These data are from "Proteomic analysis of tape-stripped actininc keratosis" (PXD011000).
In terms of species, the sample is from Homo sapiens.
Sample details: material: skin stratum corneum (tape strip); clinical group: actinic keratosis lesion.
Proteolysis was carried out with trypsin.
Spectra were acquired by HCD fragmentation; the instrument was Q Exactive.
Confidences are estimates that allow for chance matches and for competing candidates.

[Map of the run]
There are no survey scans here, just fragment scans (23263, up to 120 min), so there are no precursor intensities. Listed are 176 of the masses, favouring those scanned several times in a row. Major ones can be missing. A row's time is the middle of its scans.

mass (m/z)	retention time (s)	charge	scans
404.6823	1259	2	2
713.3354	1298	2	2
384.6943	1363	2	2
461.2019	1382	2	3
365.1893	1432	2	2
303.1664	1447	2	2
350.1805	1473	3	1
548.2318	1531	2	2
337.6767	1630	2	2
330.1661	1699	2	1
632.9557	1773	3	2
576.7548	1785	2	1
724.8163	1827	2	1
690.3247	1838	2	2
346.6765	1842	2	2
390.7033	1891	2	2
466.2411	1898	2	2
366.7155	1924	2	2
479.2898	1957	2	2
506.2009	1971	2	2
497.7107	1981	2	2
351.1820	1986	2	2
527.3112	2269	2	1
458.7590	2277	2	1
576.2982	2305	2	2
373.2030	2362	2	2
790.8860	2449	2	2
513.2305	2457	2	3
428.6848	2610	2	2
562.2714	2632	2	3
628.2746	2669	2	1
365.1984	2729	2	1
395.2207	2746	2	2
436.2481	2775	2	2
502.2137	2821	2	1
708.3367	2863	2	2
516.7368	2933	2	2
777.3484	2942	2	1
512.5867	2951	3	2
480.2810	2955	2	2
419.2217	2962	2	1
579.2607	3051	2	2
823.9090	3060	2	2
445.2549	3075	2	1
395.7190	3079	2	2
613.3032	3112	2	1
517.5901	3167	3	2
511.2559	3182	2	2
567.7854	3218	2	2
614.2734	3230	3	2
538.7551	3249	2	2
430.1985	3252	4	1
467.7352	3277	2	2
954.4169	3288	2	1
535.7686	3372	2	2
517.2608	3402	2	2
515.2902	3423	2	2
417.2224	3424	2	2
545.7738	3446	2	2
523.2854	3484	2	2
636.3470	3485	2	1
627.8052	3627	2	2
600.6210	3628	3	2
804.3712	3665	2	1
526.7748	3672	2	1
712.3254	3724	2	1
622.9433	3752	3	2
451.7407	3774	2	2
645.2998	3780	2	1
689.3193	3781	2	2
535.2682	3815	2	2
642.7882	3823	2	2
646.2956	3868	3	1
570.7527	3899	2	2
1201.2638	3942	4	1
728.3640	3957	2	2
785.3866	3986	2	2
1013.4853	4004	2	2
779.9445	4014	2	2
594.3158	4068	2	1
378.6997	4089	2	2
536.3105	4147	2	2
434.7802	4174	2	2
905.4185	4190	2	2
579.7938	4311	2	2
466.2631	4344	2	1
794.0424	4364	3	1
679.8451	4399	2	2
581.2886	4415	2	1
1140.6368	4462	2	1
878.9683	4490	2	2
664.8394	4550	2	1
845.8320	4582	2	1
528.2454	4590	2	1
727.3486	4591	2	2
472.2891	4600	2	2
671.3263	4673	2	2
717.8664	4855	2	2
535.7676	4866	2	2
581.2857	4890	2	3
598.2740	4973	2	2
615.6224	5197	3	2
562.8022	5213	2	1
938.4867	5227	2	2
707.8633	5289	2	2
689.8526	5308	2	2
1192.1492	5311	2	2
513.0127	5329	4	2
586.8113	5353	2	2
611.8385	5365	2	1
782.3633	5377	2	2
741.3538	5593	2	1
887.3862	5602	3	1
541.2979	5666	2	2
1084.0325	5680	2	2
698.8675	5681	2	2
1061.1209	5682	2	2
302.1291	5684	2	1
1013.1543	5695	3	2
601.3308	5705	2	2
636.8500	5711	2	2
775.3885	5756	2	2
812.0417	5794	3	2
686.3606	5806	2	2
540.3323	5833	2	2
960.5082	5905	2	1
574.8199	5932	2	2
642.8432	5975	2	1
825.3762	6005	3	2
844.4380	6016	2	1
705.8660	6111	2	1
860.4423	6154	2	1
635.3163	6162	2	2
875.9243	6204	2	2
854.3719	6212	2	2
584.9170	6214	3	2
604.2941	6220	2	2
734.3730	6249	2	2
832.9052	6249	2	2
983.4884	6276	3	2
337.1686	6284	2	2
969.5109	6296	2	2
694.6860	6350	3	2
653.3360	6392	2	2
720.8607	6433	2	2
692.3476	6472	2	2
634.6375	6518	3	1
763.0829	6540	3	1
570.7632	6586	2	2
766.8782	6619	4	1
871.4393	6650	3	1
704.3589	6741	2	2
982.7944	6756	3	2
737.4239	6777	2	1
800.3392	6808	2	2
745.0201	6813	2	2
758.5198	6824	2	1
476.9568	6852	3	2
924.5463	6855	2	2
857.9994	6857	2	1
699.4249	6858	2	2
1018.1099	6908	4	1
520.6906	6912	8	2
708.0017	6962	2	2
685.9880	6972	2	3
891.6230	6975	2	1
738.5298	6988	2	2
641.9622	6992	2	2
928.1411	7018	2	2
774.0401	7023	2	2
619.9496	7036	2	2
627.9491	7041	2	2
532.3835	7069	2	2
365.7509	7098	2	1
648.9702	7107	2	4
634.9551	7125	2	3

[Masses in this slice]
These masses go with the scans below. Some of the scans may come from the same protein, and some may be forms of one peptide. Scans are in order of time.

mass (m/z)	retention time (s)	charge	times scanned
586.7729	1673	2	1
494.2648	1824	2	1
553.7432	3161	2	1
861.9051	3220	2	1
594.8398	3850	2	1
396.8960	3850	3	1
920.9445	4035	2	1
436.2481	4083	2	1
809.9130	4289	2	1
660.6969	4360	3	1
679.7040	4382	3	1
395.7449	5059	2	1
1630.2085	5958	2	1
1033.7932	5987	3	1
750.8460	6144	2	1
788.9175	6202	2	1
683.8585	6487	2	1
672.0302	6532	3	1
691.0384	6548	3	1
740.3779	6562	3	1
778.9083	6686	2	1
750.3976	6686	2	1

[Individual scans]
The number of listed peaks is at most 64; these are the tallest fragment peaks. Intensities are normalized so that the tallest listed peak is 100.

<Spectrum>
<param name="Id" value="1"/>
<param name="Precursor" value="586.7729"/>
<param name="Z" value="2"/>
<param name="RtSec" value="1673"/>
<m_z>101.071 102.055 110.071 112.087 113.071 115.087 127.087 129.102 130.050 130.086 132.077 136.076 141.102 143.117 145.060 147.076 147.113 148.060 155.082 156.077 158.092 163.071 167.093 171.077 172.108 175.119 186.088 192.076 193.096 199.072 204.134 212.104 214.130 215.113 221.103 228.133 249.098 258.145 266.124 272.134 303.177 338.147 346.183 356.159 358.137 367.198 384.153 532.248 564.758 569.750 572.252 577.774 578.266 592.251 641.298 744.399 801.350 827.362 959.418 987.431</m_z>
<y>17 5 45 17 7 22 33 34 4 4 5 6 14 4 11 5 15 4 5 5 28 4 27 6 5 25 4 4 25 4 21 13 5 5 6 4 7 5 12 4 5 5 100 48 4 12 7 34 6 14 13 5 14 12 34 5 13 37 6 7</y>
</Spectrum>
Possible sequences:
1. (cam)-RGTPGDADGGGR	0.35
Identified fragments:
112.087 imm(R-NH3)
158.092 y1-NH3
175.119 y1
214.130 b1
215.113 y2-NH3
272.134 y3-NH3
346.183 y4
532.248 y6
577.774 prec-H2O++
578.266 prec-NH3++
641.298 b6
801.350 y9
827.362 b8
959.418 y11

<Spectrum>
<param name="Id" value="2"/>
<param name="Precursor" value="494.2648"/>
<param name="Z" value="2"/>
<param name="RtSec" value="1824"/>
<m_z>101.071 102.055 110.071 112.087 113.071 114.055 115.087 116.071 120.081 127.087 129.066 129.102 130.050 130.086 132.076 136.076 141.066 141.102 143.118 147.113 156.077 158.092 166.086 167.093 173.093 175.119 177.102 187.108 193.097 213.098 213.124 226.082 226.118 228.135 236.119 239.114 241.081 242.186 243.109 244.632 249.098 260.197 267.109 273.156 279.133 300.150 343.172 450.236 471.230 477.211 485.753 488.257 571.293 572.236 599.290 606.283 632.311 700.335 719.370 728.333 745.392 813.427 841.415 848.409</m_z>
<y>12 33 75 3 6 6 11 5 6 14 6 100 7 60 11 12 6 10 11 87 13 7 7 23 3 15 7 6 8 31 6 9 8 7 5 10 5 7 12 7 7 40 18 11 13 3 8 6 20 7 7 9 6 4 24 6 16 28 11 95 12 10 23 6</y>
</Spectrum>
Possible sequences:
1. (cam)-REQQEIK	0.45
2. RE(cam)QQEIK	0.15
Identified fragments for the leading candidate:
101.071 imm(Q)
102.055 imm(E)
112.087 imm(R-NH3)
129.102 y1-H2O
130.086 y1-NH3
147.113 y1
242.186 y2-H2O
260.197 y2
300.150 b4++
343.172 b2
471.230 b3
485.753 prec-NH3++
571.293 a4
599.290 b4
700.335 a5
728.333 b5
813.427 a6
841.415 b6

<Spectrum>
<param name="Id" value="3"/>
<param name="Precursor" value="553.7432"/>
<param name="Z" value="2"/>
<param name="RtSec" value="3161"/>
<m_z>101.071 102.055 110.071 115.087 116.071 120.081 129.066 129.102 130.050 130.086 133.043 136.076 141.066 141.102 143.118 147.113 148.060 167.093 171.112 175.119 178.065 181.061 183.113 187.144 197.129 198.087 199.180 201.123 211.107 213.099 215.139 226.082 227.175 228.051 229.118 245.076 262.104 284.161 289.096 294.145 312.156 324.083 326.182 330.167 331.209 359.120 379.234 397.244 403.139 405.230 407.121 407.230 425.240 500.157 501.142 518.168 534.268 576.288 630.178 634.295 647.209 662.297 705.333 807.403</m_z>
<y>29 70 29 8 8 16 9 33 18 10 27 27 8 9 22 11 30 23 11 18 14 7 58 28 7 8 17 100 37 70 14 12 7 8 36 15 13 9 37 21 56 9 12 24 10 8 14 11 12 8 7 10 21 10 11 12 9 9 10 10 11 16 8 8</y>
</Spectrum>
Possible sequences:
1. EVTIC(cam)QNNE	0.95
Identified fragments:
101.071 imm(Q)
102.055 a1
130.050 y1-H2O
133.043 imm(C(cam))
148.060 y1
201.123 a2
211.107 b2-H2O
229.118 b2
245.076 y2-NH3
262.104 y2
312.156 b3-H2O
330.167 b3
359.120 y3-NH3
403.139 C(cam)QN internal
425.240 b4-H2O
647.209 y5-NH3

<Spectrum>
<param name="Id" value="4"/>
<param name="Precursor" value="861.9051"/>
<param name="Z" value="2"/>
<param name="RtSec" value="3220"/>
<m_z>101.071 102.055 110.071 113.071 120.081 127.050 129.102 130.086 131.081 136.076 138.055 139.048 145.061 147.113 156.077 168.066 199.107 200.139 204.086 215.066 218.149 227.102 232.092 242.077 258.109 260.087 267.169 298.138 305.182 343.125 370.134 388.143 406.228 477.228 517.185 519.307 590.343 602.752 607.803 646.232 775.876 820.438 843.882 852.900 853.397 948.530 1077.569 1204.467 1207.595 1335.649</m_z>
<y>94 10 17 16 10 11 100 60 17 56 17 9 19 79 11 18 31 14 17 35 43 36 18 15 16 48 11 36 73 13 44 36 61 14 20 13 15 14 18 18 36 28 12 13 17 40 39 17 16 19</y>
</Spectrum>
Possible sequences:
1. (cam)-DSQEEEKTEALTSAK	0.90
Identified fragments:
101.071 imm(Q)
102.055 imm(E)
129.102 y1-H2O
130.086 y1-NH3
145.061 a1
147.113 y1
200.139 y2-H2O
218.149 y2
232.092 a2
242.077 b2-H2O
258.109 QE internal
260.087 b2
305.182 y3
370.134 b3-H2O
388.143 b3
406.228 y4
517.185 b4
519.307 y5
590.343 y6
602.752 b10++
646.232 b5
775.876 y14++
820.438 y8
852.900 prec-H2O++
853.397 prec-NH3++
948.530 y9
1077.569 y10
1204.467 b10
1335.649 y12

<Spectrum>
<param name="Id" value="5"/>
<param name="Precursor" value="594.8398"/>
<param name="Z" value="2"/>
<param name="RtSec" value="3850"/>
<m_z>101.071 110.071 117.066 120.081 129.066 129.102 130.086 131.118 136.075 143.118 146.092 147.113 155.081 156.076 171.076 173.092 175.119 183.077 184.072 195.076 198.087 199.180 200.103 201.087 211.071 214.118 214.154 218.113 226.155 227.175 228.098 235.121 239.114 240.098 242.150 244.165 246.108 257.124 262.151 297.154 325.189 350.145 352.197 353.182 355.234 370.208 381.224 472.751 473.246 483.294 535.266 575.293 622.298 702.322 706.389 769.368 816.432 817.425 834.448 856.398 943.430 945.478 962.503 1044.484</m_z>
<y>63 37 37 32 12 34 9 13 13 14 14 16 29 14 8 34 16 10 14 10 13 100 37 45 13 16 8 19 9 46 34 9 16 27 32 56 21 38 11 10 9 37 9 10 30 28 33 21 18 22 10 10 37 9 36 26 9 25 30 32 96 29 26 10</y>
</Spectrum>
Possible sequences:
1. ILQQIPDHPK	0.99
Identified fragments:
101.071 imm(Q)
110.071 imm(H)
129.102 y1-H2O
130.086 y1-NH3
147.113 y1
199.180 a2
226.155 y2-H2O
227.175 b2
244.165 y2
297.154 y5++
350.145 PDH internal
355.234 b3
370.208 LQQ internal
381.224 y3
472.751 y8-H2O++
473.246 y8-NH3++
483.294 b4
575.293 y5-H2O
706.389 y6
816.432 y7-H2O
817.425 y7-NH3
834.448 y7
945.478 y8-NH3
962.503 y8

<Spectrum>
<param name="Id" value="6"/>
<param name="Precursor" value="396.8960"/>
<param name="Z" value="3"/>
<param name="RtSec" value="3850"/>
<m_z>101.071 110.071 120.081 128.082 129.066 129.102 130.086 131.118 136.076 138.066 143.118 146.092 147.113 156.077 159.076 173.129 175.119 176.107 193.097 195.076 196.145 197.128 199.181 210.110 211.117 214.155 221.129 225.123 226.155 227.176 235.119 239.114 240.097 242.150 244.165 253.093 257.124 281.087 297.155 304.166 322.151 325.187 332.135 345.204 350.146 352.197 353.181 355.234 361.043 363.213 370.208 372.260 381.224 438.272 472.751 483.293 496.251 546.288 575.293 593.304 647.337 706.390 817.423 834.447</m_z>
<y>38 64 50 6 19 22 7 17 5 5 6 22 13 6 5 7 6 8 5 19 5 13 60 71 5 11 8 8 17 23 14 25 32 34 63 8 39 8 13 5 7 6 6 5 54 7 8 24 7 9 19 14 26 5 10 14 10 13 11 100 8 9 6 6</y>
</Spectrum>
Same neutral mass as scan 5, in a different charge state and at about the same time. Recurring here: scan 5's b3, b4, y1, y2, y3, y5++, y6 and y7.
Possible sequences:
1. ILQQIPDHPK	0.99
Identified fragments:
101.071 imm(Q)
110.071 imm(H)
129.102 y1-H2O
130.086 y1-NH3
147.113 y1
199.181 a2
226.155 y2-H2O
227.176 b2
244.165 y2
297.155 y5++
350.146 PDH internal
355.234 b3
363.213 y3-H2O
370.208 LQQ internal
381.224 y3
472.751 y8-H2O++
483.293 b4
496.251 y4
575.293 y5-H2O
593.304 y5
706.390 y6
817.423 y7-NH3
834.447 y7

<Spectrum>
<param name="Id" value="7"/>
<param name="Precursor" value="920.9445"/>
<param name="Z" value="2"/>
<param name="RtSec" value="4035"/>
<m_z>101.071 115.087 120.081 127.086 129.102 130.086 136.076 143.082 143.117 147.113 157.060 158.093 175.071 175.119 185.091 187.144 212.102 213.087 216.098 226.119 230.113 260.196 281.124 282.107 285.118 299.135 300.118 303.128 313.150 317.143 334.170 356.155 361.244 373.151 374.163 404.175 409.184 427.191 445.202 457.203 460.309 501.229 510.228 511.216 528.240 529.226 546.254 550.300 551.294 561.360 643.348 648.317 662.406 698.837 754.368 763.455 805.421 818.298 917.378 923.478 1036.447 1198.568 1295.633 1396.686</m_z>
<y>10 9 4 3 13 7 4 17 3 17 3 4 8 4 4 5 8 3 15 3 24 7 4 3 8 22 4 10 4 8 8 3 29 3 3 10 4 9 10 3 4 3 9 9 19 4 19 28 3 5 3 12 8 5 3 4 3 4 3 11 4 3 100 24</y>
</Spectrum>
Possible sequences:
1. AASSQTPTM(cam)C(cam)TTTVTVK	0.35
Identified fragments:
101.071 imm(Q)
115.087 a2
129.102 y1-H2O
130.086 y1-NH3
143.082 b2
147.113 y1
157.060 SS-H2O internal
175.071 SS internal
212.102 b3-H2O
216.098 SQ internal
230.113 b3
285.118 SSQ-H2O internal
299.135 b4-H2O
303.128 SSQ internal
317.143 b4
374.163 ASSQ internal
404.175 SSQT internal
427.191 b5-H2O
445.202 b5
528.240 b6-H2O
529.226 b6-NH3
546.254 b6
648.317 y11++
698.837 y12++
754.368 y13-NH3++
1198.568 y10
1295.633 y11
1396.686 y12

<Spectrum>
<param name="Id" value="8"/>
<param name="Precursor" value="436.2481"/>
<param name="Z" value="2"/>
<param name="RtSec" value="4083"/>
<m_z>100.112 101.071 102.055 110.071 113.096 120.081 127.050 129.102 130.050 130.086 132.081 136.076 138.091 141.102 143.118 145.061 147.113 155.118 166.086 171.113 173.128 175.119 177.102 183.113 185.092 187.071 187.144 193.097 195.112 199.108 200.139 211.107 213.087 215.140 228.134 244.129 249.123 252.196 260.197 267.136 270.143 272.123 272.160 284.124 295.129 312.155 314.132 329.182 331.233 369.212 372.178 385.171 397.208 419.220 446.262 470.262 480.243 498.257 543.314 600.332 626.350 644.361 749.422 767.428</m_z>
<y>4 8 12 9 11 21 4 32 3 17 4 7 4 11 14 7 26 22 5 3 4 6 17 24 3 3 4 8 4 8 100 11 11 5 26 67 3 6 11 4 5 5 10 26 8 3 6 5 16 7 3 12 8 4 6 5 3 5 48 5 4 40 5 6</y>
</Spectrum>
Possible sequences:
1. NLTPDALK	0.99
Identified fragments:
129.102 y1-H2O
130.086 y1-NH3
147.113 y1
171.113 TP-CO internal
185.092 PD-CO internal
187.071 DA internal
187.144 LT-CO internal
199.108 TP internal
200.139 a2
211.107 b2-NH3
213.087 PD internal
215.140 LT internal
228.134 b2
260.197 y2
272.160 y5++
284.124 PDA internal
312.155 b3-NH3
314.132 TPD internal
329.182 b3
331.233 y3
385.171 TPDA internal
397.208 PDAL internal
446.262 y4
543.314 y5
626.350 y6-H2O
644.361 y6

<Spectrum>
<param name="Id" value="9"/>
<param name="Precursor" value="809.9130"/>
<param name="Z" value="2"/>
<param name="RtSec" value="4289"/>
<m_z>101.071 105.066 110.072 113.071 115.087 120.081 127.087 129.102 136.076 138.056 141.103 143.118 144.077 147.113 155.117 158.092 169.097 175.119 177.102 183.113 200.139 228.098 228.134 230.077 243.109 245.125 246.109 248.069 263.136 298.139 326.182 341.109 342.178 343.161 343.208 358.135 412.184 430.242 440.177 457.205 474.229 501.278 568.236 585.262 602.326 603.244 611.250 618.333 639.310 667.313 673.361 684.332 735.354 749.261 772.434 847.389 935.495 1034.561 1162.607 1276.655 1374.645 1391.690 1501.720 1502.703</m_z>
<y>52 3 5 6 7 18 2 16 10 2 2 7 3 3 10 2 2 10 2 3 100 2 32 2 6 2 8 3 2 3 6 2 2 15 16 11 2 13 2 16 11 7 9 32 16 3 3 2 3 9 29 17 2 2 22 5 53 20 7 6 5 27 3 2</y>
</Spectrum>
Possible sequences:
1. (cam)-AVDNQVYVATASPAR	0.65
Identified fragments:
101.071 a1
136.076 imm(Y)
141.103 PA-CO internal
158.092 y1-NH3
169.097 PA internal
175.119 y1
200.139 a2
228.134 b2
230.077 DN internal
243.109 NQ internal
326.182 y3-NH3
342.178 NQV internal
343.161 b3
343.208 y3
358.135 DNQ internal
430.242 y4
440.177 b4-NH3
457.205 b4
501.278 y5
568.236 b5-NH3
585.262 b5
602.326 y6
673.361 y7
684.332 b6
772.434 y8
847.389 b7
935.495 y9
1034.561 y10
1276.655 y12
1391.690 y13

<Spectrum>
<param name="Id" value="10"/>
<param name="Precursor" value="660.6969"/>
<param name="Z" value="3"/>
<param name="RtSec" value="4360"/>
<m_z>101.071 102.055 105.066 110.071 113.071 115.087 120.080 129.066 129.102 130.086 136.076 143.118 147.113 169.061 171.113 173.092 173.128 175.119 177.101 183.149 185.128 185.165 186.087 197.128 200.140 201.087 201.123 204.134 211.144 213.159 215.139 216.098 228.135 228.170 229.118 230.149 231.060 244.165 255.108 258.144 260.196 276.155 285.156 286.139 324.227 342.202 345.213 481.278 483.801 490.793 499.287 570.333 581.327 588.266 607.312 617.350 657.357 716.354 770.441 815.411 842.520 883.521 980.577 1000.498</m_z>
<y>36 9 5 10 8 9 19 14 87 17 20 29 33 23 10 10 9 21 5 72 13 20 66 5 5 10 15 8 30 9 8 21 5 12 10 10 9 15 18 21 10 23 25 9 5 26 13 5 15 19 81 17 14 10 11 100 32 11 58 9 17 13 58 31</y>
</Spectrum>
Possible sequences:
1. GQVKPSTSSQPILSAPGPTK	0.99
Identified fragments:
101.071 imm(Q)
129.102 y1-H2O
130.086 y1-NH3
147.113 y1
169.061 b2-NH3
186.087 b2
230.149 y2-H2O
285.156 b3
286.139 PST internal
324.227 PIL internal
345.213 y3
481.278 y5-H2O
490.793 y10++
499.287 y5
588.266 PSTSSQ internal
657.357 y7
770.441 y8
883.521 y9
980.577 y10
1000.498 b10

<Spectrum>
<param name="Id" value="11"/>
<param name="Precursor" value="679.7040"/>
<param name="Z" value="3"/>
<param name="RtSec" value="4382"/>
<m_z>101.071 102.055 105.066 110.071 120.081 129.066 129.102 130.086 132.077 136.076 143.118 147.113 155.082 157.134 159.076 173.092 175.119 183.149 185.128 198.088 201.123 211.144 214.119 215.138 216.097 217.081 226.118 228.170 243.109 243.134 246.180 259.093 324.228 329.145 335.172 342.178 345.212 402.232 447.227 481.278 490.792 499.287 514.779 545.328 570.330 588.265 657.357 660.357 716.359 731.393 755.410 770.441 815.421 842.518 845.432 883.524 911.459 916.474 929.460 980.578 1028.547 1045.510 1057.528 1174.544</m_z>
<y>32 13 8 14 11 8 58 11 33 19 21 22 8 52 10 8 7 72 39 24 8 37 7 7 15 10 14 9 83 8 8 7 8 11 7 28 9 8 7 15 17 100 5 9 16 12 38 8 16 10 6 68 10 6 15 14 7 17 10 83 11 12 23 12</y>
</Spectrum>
Against scan 10, this peptide measures about 57.02 Da heavier. Shared peaks include that scan's y1, y3, y5, y7, y8, y9, y10 and y10++. Shifted by that mass: scan 10's b2 to 243.109, b3 to 342.178, b10 to 1057.528.
Possible sequences:
1. (cam)-GQVKPSTSSQPILSAPGPTK	0.70
Identified fragments:
101.071 imm(Q)
129.102 y1-H2O
130.086 y1-NH3
147.113 y1
155.082 PG internal
159.076 SA internal
183.149 PI-CO internal
198.088 SQ-H2O internal
201.123 LS internal
211.144 PI internal
216.097 SQ internal
226.118 QP internal
228.170 VK internal
243.109 b2
324.228 PIL internal
342.178 b3
345.212 y3
402.232 y4
481.278 y5-H2O
490.792 y10++
499.287 y5
570.330 y6
588.265 PSTSSQ internal
657.357 y7
755.410 b7
770.441 y8
883.524 y9
911.459 b9-H2O
980.578 y10
1057.528 b10

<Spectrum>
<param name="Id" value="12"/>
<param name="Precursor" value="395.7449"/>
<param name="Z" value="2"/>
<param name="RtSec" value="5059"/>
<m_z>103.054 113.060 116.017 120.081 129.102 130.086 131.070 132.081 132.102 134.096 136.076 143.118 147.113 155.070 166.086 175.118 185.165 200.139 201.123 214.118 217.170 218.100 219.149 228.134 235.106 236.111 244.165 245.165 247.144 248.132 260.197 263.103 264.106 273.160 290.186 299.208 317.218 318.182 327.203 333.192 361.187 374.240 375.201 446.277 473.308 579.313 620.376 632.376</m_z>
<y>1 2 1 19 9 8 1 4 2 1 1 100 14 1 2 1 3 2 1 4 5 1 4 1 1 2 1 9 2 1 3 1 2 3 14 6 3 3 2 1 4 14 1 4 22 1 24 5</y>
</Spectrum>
Possible sequences:
1. (cam)-LFVGGIK	0.90
Identified fragments:
120.081 imm(F)
129.102 y1-H2O
130.086 y1-NH3
143.118 a1
147.113 y1
214.118 VGG internal
219.149 FV-CO internal
228.134 GGI internal
247.144 FV internal
260.197 y2
290.186 a2
299.208 y3-H2O
317.218 y3
318.182 b2
327.203 VGGI internal
361.187 FVGG internal
374.240 y4
473.308 y5
620.376 y6

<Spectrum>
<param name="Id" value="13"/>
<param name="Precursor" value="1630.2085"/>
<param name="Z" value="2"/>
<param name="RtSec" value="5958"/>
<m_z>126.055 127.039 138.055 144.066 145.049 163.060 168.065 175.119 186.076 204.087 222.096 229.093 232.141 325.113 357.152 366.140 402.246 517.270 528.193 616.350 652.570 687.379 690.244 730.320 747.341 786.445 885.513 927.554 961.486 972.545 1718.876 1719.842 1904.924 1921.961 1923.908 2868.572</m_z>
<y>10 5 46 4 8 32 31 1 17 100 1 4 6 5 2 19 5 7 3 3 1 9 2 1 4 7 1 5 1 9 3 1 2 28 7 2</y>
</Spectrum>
Possible sequences:
1. NNQYN(HexNAc2Hex7)ISVVAVDAVGR	0.90
Identified fragments:
138.055 oxonium HexNAc fragment
144.066 oxonium HexNAc fragment
168.065 oxonium HexNAc-2H2O
175.119 y1
186.076 oxonium HexNAc-H2O
204.087 oxonium HexNAc
229.093 b2
232.141 y2
357.152 b3
366.140 oxonium HexHexNAc
402.246 y4
517.270 y5
528.193 oxonium Hex2HexNAc
687.379 y7
730.320 b6-NH3
747.341 b6
786.445 y8
885.513 y9
961.486 Y1++
972.545 y10
1718.876 Y0
1921.961 Y1

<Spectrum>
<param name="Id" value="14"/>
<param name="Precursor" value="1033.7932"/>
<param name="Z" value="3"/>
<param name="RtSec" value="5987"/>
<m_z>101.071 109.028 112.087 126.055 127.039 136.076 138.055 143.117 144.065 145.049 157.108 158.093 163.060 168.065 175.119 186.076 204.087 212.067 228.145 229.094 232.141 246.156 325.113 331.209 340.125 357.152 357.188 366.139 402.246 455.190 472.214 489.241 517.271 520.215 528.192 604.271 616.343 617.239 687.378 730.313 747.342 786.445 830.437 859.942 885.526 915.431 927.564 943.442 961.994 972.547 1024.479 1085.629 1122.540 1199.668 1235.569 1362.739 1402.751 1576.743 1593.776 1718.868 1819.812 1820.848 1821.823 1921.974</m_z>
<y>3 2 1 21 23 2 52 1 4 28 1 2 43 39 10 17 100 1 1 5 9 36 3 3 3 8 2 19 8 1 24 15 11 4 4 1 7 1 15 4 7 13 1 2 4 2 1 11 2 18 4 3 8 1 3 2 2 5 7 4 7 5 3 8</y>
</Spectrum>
Possible sequences:
1. NNQYN(HexNAc2Hex6)ISVVAVDAVGR isolated at M+2	0.90
Identified fragments:
101.071 imm(Q)
112.087 imm(R-NH3)
136.076 imm(Y)
138.055 oxonium HexNAc fragment
144.065 oxonium HexNAc fragment
157.108 y1-H2O
158.093 y1-NH3
168.065 oxonium HexNAc-2H2O
175.119 y1
186.076 oxonium HexNAc-H2O
204.087 oxonium HexNAc
212.067 b2-NH3
229.094 b2
232.141 y2
331.209 y3
340.125 b3-NH3
357.152 b3
366.139 oxonium HexHexNAc
402.246 y4
517.271 y5
520.215 b4
528.192 oxonium Hex2HexNAc
616.343 y6
687.378 y7
730.313 b6-NH3
747.342 b6
786.445 y8
859.942 Y0++
915.431 b8-H2O
972.547 y10
1085.629 y11
1199.668 y12
1362.739 y13
1718.868 Y0
1921.974 Y1

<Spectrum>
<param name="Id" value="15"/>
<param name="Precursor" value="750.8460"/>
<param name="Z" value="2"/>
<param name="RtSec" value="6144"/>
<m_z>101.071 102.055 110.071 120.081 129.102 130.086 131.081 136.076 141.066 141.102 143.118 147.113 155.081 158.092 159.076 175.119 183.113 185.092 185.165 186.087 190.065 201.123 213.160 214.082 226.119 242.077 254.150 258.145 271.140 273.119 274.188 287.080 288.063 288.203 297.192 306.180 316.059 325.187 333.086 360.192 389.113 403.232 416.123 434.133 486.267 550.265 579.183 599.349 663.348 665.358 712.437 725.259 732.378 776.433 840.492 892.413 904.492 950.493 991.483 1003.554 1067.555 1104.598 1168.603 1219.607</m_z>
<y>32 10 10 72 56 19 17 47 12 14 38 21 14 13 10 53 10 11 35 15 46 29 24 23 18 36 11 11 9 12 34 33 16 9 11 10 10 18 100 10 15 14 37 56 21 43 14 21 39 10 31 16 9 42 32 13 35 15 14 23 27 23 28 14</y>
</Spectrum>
Possible sequences:
1. (cam)-C(cam)DTYQLIM(ox)EVR	0.70
Identified fragments:
101.071 imm(Q)
102.055 imm(E)
136.076 imm(Y)
158.092 y1-NH3
175.119 y1
190.065 a1
274.188 y2
333.086 b2
403.232 y3
416.123 b3-H2O
434.133 b3
486.267 y4-CH4SO
550.265 y4
579.183 b4-H2O
599.349 y5-CH4SO
663.348 y5
712.437 y6-CH4SO
725.259 b5
776.433 y6
840.492 y7-CH4SO
904.492 y7
1003.554 y8-CH4SO
1067.555 y8
1104.598 y9-CH4SO
1168.603 y9

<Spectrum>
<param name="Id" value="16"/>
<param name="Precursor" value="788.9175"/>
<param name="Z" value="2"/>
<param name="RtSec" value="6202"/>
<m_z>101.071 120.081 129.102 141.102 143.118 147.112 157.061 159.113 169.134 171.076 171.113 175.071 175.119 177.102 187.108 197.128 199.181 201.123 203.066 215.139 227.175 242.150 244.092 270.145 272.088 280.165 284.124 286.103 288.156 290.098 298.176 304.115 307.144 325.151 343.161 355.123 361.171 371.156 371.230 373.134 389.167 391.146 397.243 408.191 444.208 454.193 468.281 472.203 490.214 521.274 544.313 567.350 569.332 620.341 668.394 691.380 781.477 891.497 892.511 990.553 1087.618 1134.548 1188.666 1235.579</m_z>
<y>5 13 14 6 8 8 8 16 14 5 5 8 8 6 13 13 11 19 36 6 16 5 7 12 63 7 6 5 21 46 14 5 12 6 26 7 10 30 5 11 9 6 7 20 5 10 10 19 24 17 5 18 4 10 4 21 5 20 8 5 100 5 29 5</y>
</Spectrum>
Possible sequences:
1. SDSVTPVTVAVITC(cam)K	0.99
Identified fragments:
129.102 y1-H2O
143.118 VA-CO internal
147.112 y1
159.113 SV-CO internal
169.134 PV-CO internal
171.113 VA internal
175.071 a2
187.108 SV internal
197.128 PV internal
201.123 VT internal
203.066 b2
215.139 IT internal
270.145 SVT-H2O internal
272.088 b3-H2O
280.165 VTP-H2O internal
288.156 SVT internal
290.098 b3
298.176 VTP internal
307.144 y2
361.171 a4
371.156 b4-H2O
371.230 VTVA internal
389.167 b4
397.243 VTPV internal
408.191 y3
468.281 PVTVA internal
472.203 b5-H2O
490.214 b5
521.274 y4
544.313 y10++
567.350 PVTVAV internal
620.341 y5
691.380 y6
891.497 y8
1087.618 y10
1188.666 y11

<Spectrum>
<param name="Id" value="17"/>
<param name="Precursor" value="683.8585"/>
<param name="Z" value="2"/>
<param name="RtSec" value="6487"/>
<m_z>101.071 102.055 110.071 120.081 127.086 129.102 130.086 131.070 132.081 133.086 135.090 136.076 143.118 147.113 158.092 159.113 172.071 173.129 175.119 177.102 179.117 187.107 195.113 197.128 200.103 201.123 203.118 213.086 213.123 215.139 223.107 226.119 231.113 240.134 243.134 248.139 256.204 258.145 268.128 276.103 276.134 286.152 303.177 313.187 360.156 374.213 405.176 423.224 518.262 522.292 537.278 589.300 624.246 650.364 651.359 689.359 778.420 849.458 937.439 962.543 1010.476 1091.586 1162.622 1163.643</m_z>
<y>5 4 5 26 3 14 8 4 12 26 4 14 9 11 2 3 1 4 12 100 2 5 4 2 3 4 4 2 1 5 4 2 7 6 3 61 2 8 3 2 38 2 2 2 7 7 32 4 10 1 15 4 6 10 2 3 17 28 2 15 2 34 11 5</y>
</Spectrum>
Possible sequences:
1. (cam)-FAELAQIYAQR	0.85
Identified fragments:
101.071 imm(Q)
102.055 imm(E)
120.081 imm(F)
136.076 imm(Y)
158.092 y1-NH3
175.119 y1
177.102 a1
200.103 AQ internal
215.139 EL-CO internal
243.134 EL internal
248.139 a2
276.134 b2
286.152 y2-NH3
303.177 y2
313.187 LAQ internal
374.213 y3
405.176 b3
518.262 b4
537.278 y4
589.300 b5
650.364 y5
778.420 y6
849.458 y7
962.543 y8
1091.586 y9
1162.622 y10

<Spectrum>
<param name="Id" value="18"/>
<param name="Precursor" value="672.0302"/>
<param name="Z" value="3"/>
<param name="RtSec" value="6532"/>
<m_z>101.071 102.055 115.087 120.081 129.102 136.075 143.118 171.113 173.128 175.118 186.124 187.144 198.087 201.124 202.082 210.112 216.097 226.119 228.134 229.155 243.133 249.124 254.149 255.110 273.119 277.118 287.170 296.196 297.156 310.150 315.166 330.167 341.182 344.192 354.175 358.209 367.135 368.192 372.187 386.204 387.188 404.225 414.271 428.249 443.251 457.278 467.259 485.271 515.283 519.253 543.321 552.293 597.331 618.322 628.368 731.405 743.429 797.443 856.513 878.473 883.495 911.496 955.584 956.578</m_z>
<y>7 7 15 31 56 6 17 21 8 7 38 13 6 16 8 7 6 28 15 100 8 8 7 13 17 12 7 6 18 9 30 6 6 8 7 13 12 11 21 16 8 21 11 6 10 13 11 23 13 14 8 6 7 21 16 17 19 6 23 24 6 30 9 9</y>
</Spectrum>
Possible sequences:
1. RPTELLSNPQFIVDGATR	0.99
Identified fragments:
101.071 imm(Q)
102.055 imm(E)
120.081 imm(F)
175.118 y1
404.225 y4
519.253 y5
552.293 y10++
597.331 b5
618.322 y6
731.405 y7
797.443 b7
878.473 y8
883.495 a8
911.496 b8
Likely co-fragmented peptide: LGGSAVISLEGKPL (2+, m/z 670.89): b2 171.113, b3 228.134, y2 229.155, b4 315.166, b5 386.204, y4 414.271, b6 485.271, y7 743.429, y8 856.513, y9 955.584

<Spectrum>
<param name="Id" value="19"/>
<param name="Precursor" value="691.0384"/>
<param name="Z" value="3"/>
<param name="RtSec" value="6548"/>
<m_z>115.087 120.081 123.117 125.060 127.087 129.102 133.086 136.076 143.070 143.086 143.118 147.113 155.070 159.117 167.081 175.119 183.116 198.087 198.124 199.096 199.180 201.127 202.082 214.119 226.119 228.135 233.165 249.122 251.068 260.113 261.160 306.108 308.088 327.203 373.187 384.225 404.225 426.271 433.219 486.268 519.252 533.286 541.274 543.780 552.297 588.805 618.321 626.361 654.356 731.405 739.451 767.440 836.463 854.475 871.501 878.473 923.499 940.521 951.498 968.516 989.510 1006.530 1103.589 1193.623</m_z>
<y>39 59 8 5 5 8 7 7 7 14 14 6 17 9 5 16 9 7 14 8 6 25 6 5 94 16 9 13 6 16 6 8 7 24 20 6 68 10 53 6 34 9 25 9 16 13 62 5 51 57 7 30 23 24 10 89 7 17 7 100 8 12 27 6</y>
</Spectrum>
Possible sequences:
1. (cam)-RPTELLSNPQFIVDGATR	0.35
2. RPTE(cam)LLSNPQFIVDGATR	0.25
Identified fragments for the leading candidate:
120.081 imm(F)
175.119 y1
198.124 PQ-CO internal
202.082 SN internal
226.119 PQ internal
233.165 FI-CO internal
261.160 FI internal
373.187 PQF internal
384.225 b6++
404.225 y4
486.268 PQFI internal
519.252 y5
533.286 b9++
541.274 b4
543.780 y10-NH3++
552.297 y10++
588.805 b10-NH3++
618.321 y6
626.361 a5
654.356 b5
731.405 y7
739.451 a6
767.440 b6
836.463 b7-H2O
854.475 b7
878.473 y8
940.521 a8
951.498 b8-NH3
968.516 b8
989.510 y9-NH3
1006.530 y9
1103.589 y10
1193.623 b10

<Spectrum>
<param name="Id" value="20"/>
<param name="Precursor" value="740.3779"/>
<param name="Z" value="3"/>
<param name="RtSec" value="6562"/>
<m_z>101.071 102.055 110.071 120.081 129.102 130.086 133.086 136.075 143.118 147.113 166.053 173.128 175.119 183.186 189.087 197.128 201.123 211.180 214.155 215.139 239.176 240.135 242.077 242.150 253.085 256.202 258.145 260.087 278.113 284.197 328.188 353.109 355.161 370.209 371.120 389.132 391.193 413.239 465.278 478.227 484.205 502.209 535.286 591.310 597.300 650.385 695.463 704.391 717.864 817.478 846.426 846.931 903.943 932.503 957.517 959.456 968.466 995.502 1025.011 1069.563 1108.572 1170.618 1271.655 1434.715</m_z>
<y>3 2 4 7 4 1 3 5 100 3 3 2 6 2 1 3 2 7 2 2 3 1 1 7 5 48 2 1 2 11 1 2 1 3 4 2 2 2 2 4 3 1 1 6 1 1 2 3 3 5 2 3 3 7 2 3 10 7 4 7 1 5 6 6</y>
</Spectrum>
Possible sequences:
1. (cam)-ILEDGSIYTTHDLILSSER	0.85
Identified fragments:
102.055 imm(E)
110.071 imm(H)
136.075 imm(Y)
143.118 a1
173.128 SI-CO internal
175.119 y1
201.123 SI internal
240.135 GSI-H2O internal
242.077 DGS-H2O internal
256.202 a2
258.145 GSI internal
260.087 DGS internal
284.197 b2
389.132 EDGS internal
391.193 y3
413.239 b3
478.227 y4
535.286 y9++
591.310 y5
704.391 y6
717.864 y12++
817.478 y7
846.426 y15++
846.931 y15++ M+1
903.943 y16++
932.503 y8
959.456 y17-H2O++
968.466 y17++
1025.011 y18++
1069.563 y9
1170.618 y10
1271.655 y11
1434.715 y12

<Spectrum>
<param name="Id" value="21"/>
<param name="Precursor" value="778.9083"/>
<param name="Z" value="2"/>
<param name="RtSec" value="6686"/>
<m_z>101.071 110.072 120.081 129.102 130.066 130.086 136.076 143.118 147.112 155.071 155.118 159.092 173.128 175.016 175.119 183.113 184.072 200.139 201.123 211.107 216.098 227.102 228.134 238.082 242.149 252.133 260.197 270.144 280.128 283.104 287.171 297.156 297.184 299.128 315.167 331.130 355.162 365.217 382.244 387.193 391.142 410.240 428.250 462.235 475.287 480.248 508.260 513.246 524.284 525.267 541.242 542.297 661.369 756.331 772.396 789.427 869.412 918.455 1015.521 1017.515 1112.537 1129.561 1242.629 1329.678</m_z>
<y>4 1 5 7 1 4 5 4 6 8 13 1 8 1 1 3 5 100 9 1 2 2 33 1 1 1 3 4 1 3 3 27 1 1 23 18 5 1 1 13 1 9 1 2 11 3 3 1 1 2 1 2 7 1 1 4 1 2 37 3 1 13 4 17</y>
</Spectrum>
Possible sequences:
1. (cam)-GISLNPEQWSQLK	0.50
Identified fragments:
101.071 imm(Q)
129.102 y1-H2O
130.086 y1-NH3
147.112 y1
159.092 imm(W)
173.128 IS-CO internal
183.113 IS-H2O internal
200.139 a2
201.123 IS internal
216.098 SQ internal
227.102 PE internal
228.134 b2
242.149 QL internal
260.197 y2
287.171 a3
297.156 b3-H2O
315.167 b3
355.162 PEQ internal
410.240 b4-H2O
428.250 b4
475.287 y4
508.260 y8++
524.284 b5-H2O
525.267 b5-NH3
541.242 PEQW internal
542.297 b5
661.369 y5
756.331 PEQWSQ internal
772.396 y6-NH3
789.427 y6
1015.521 y8
1112.537 y9-NH3
1129.561 y9
1329.678 y11

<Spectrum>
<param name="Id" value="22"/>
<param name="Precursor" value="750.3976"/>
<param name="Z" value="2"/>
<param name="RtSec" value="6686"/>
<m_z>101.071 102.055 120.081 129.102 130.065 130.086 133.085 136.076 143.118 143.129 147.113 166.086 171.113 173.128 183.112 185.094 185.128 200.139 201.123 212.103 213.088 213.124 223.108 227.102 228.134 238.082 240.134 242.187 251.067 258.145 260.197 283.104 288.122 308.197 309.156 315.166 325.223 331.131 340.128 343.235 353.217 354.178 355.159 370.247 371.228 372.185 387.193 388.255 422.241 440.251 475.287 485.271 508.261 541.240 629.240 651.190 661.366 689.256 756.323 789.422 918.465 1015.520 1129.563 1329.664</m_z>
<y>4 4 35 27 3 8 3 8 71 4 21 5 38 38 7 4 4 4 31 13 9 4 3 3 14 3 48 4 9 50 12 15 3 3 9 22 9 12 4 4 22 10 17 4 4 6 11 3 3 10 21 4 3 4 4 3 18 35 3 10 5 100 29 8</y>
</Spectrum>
Possible sequences:
1. GISLNPEQWSQLK	0.99
Identified fragments:
101.071 imm(Q)
102.055 imm(E)
129.102 y1-H2O
130.086 y1-NH3
143.118 a2
147.113 y1
171.113 b2
173.128 IS-CO internal
183.112 IS-H2O internal
200.139 LN-CO internal
201.123 IS internal
212.103 NP internal
227.102 PE internal
228.134 LN internal
240.134 b3-H2O
242.187 y2-H2O
258.145 b3
260.197 y2
315.166 SLN internal
343.235 a4
353.217 b4-H2O
355.159 PEQ internal
370.247 y3-H2O
371.228 b4
388.255 y3
475.287 y4
485.271 b5
508.261 y8++
541.240 PEQW internal
661.366 y5
789.422 y6
918.465 y7
1015.520 y8
1129.563 y9

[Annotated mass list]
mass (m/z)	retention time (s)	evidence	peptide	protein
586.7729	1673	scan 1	(cam)-RGTPGDADGGGR (only a guess)	IL36G, if the peptide is right
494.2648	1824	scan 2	(cam)-REQQEIK (only a guess)	DSC1 (or a close relative), if the peptide is right
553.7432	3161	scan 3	EVTIC(cam)QNNE	DSC1
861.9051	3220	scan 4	(cam)-DSQEEEKTEALTSAK	GSN
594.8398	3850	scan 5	ILQQIPDHPK	DSC1
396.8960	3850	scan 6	ILQQIPDHPK	DSC1
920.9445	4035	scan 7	AASSQTPTM(cam)C(cam)TTTVTVK (only a guess)	DSC1, if the peptide is right
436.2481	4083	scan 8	NLTPDALK	CAPN1
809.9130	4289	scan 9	(cam)-AVDNQVYVATASPAR (uncertain)	NIT2, if the peptide is right
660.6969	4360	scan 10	GQVKPSTSSQPILSAPGPTK	HECTD1
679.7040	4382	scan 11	(cam)-GQVKPSTSSQPILSAPGPTK (uncertain)	HECTD1, if the peptide is right
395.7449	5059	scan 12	(cam)-LFVGGIK	HNRNPA2B1 (or a close relative)
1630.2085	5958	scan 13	NNQYN(HexNAc2Hex7)ISVVAVDAVGR	DSC1
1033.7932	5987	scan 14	NNQYN(HexNAc2Hex6)ISVVAVDAVGR isolated at M+2	DSC1
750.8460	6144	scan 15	(cam)-C(cam)DTYQLIM(ox)EVR (uncertain)	DSC1, if the peptide is right
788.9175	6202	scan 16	SDSVTPVTVAVITC(cam)K	IL36G
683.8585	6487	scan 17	(cam)-FAELAQIYAQR	NIT2
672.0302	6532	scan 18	RPTELLSNPQFIVDGATR	CAPN1
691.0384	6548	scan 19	(cam)-RPTELLSNPQFIVDGATR (only a guess)	CAPN1, if the peptide is right
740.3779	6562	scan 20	(cam)-ILEDGSIYTTHDLILSSER	DSC1
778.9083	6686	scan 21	(cam)-GISLNPEQWSQLK (only a guess)	SUB1, if the peptide is right
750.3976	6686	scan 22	GISLNPEQWSQLK	SUB1

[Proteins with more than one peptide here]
- Scans 3, 5, 6, 13, 14 and 20: 4 peptides of Desmocollin-1 (DSC1, Q08554). These scans cover residues 71-89, 283-292, 542-557 and 580-588 of its 894 residues. Scans 2, 7 and 15 may belong here too.
- Scans 8 and 18: 2 peptides of Calpain-1 catalytic subunit (CAPN1, P07384). These scans cover residues 87-104 and 352-359 of its 714 residues. Scan 19 may belong here too.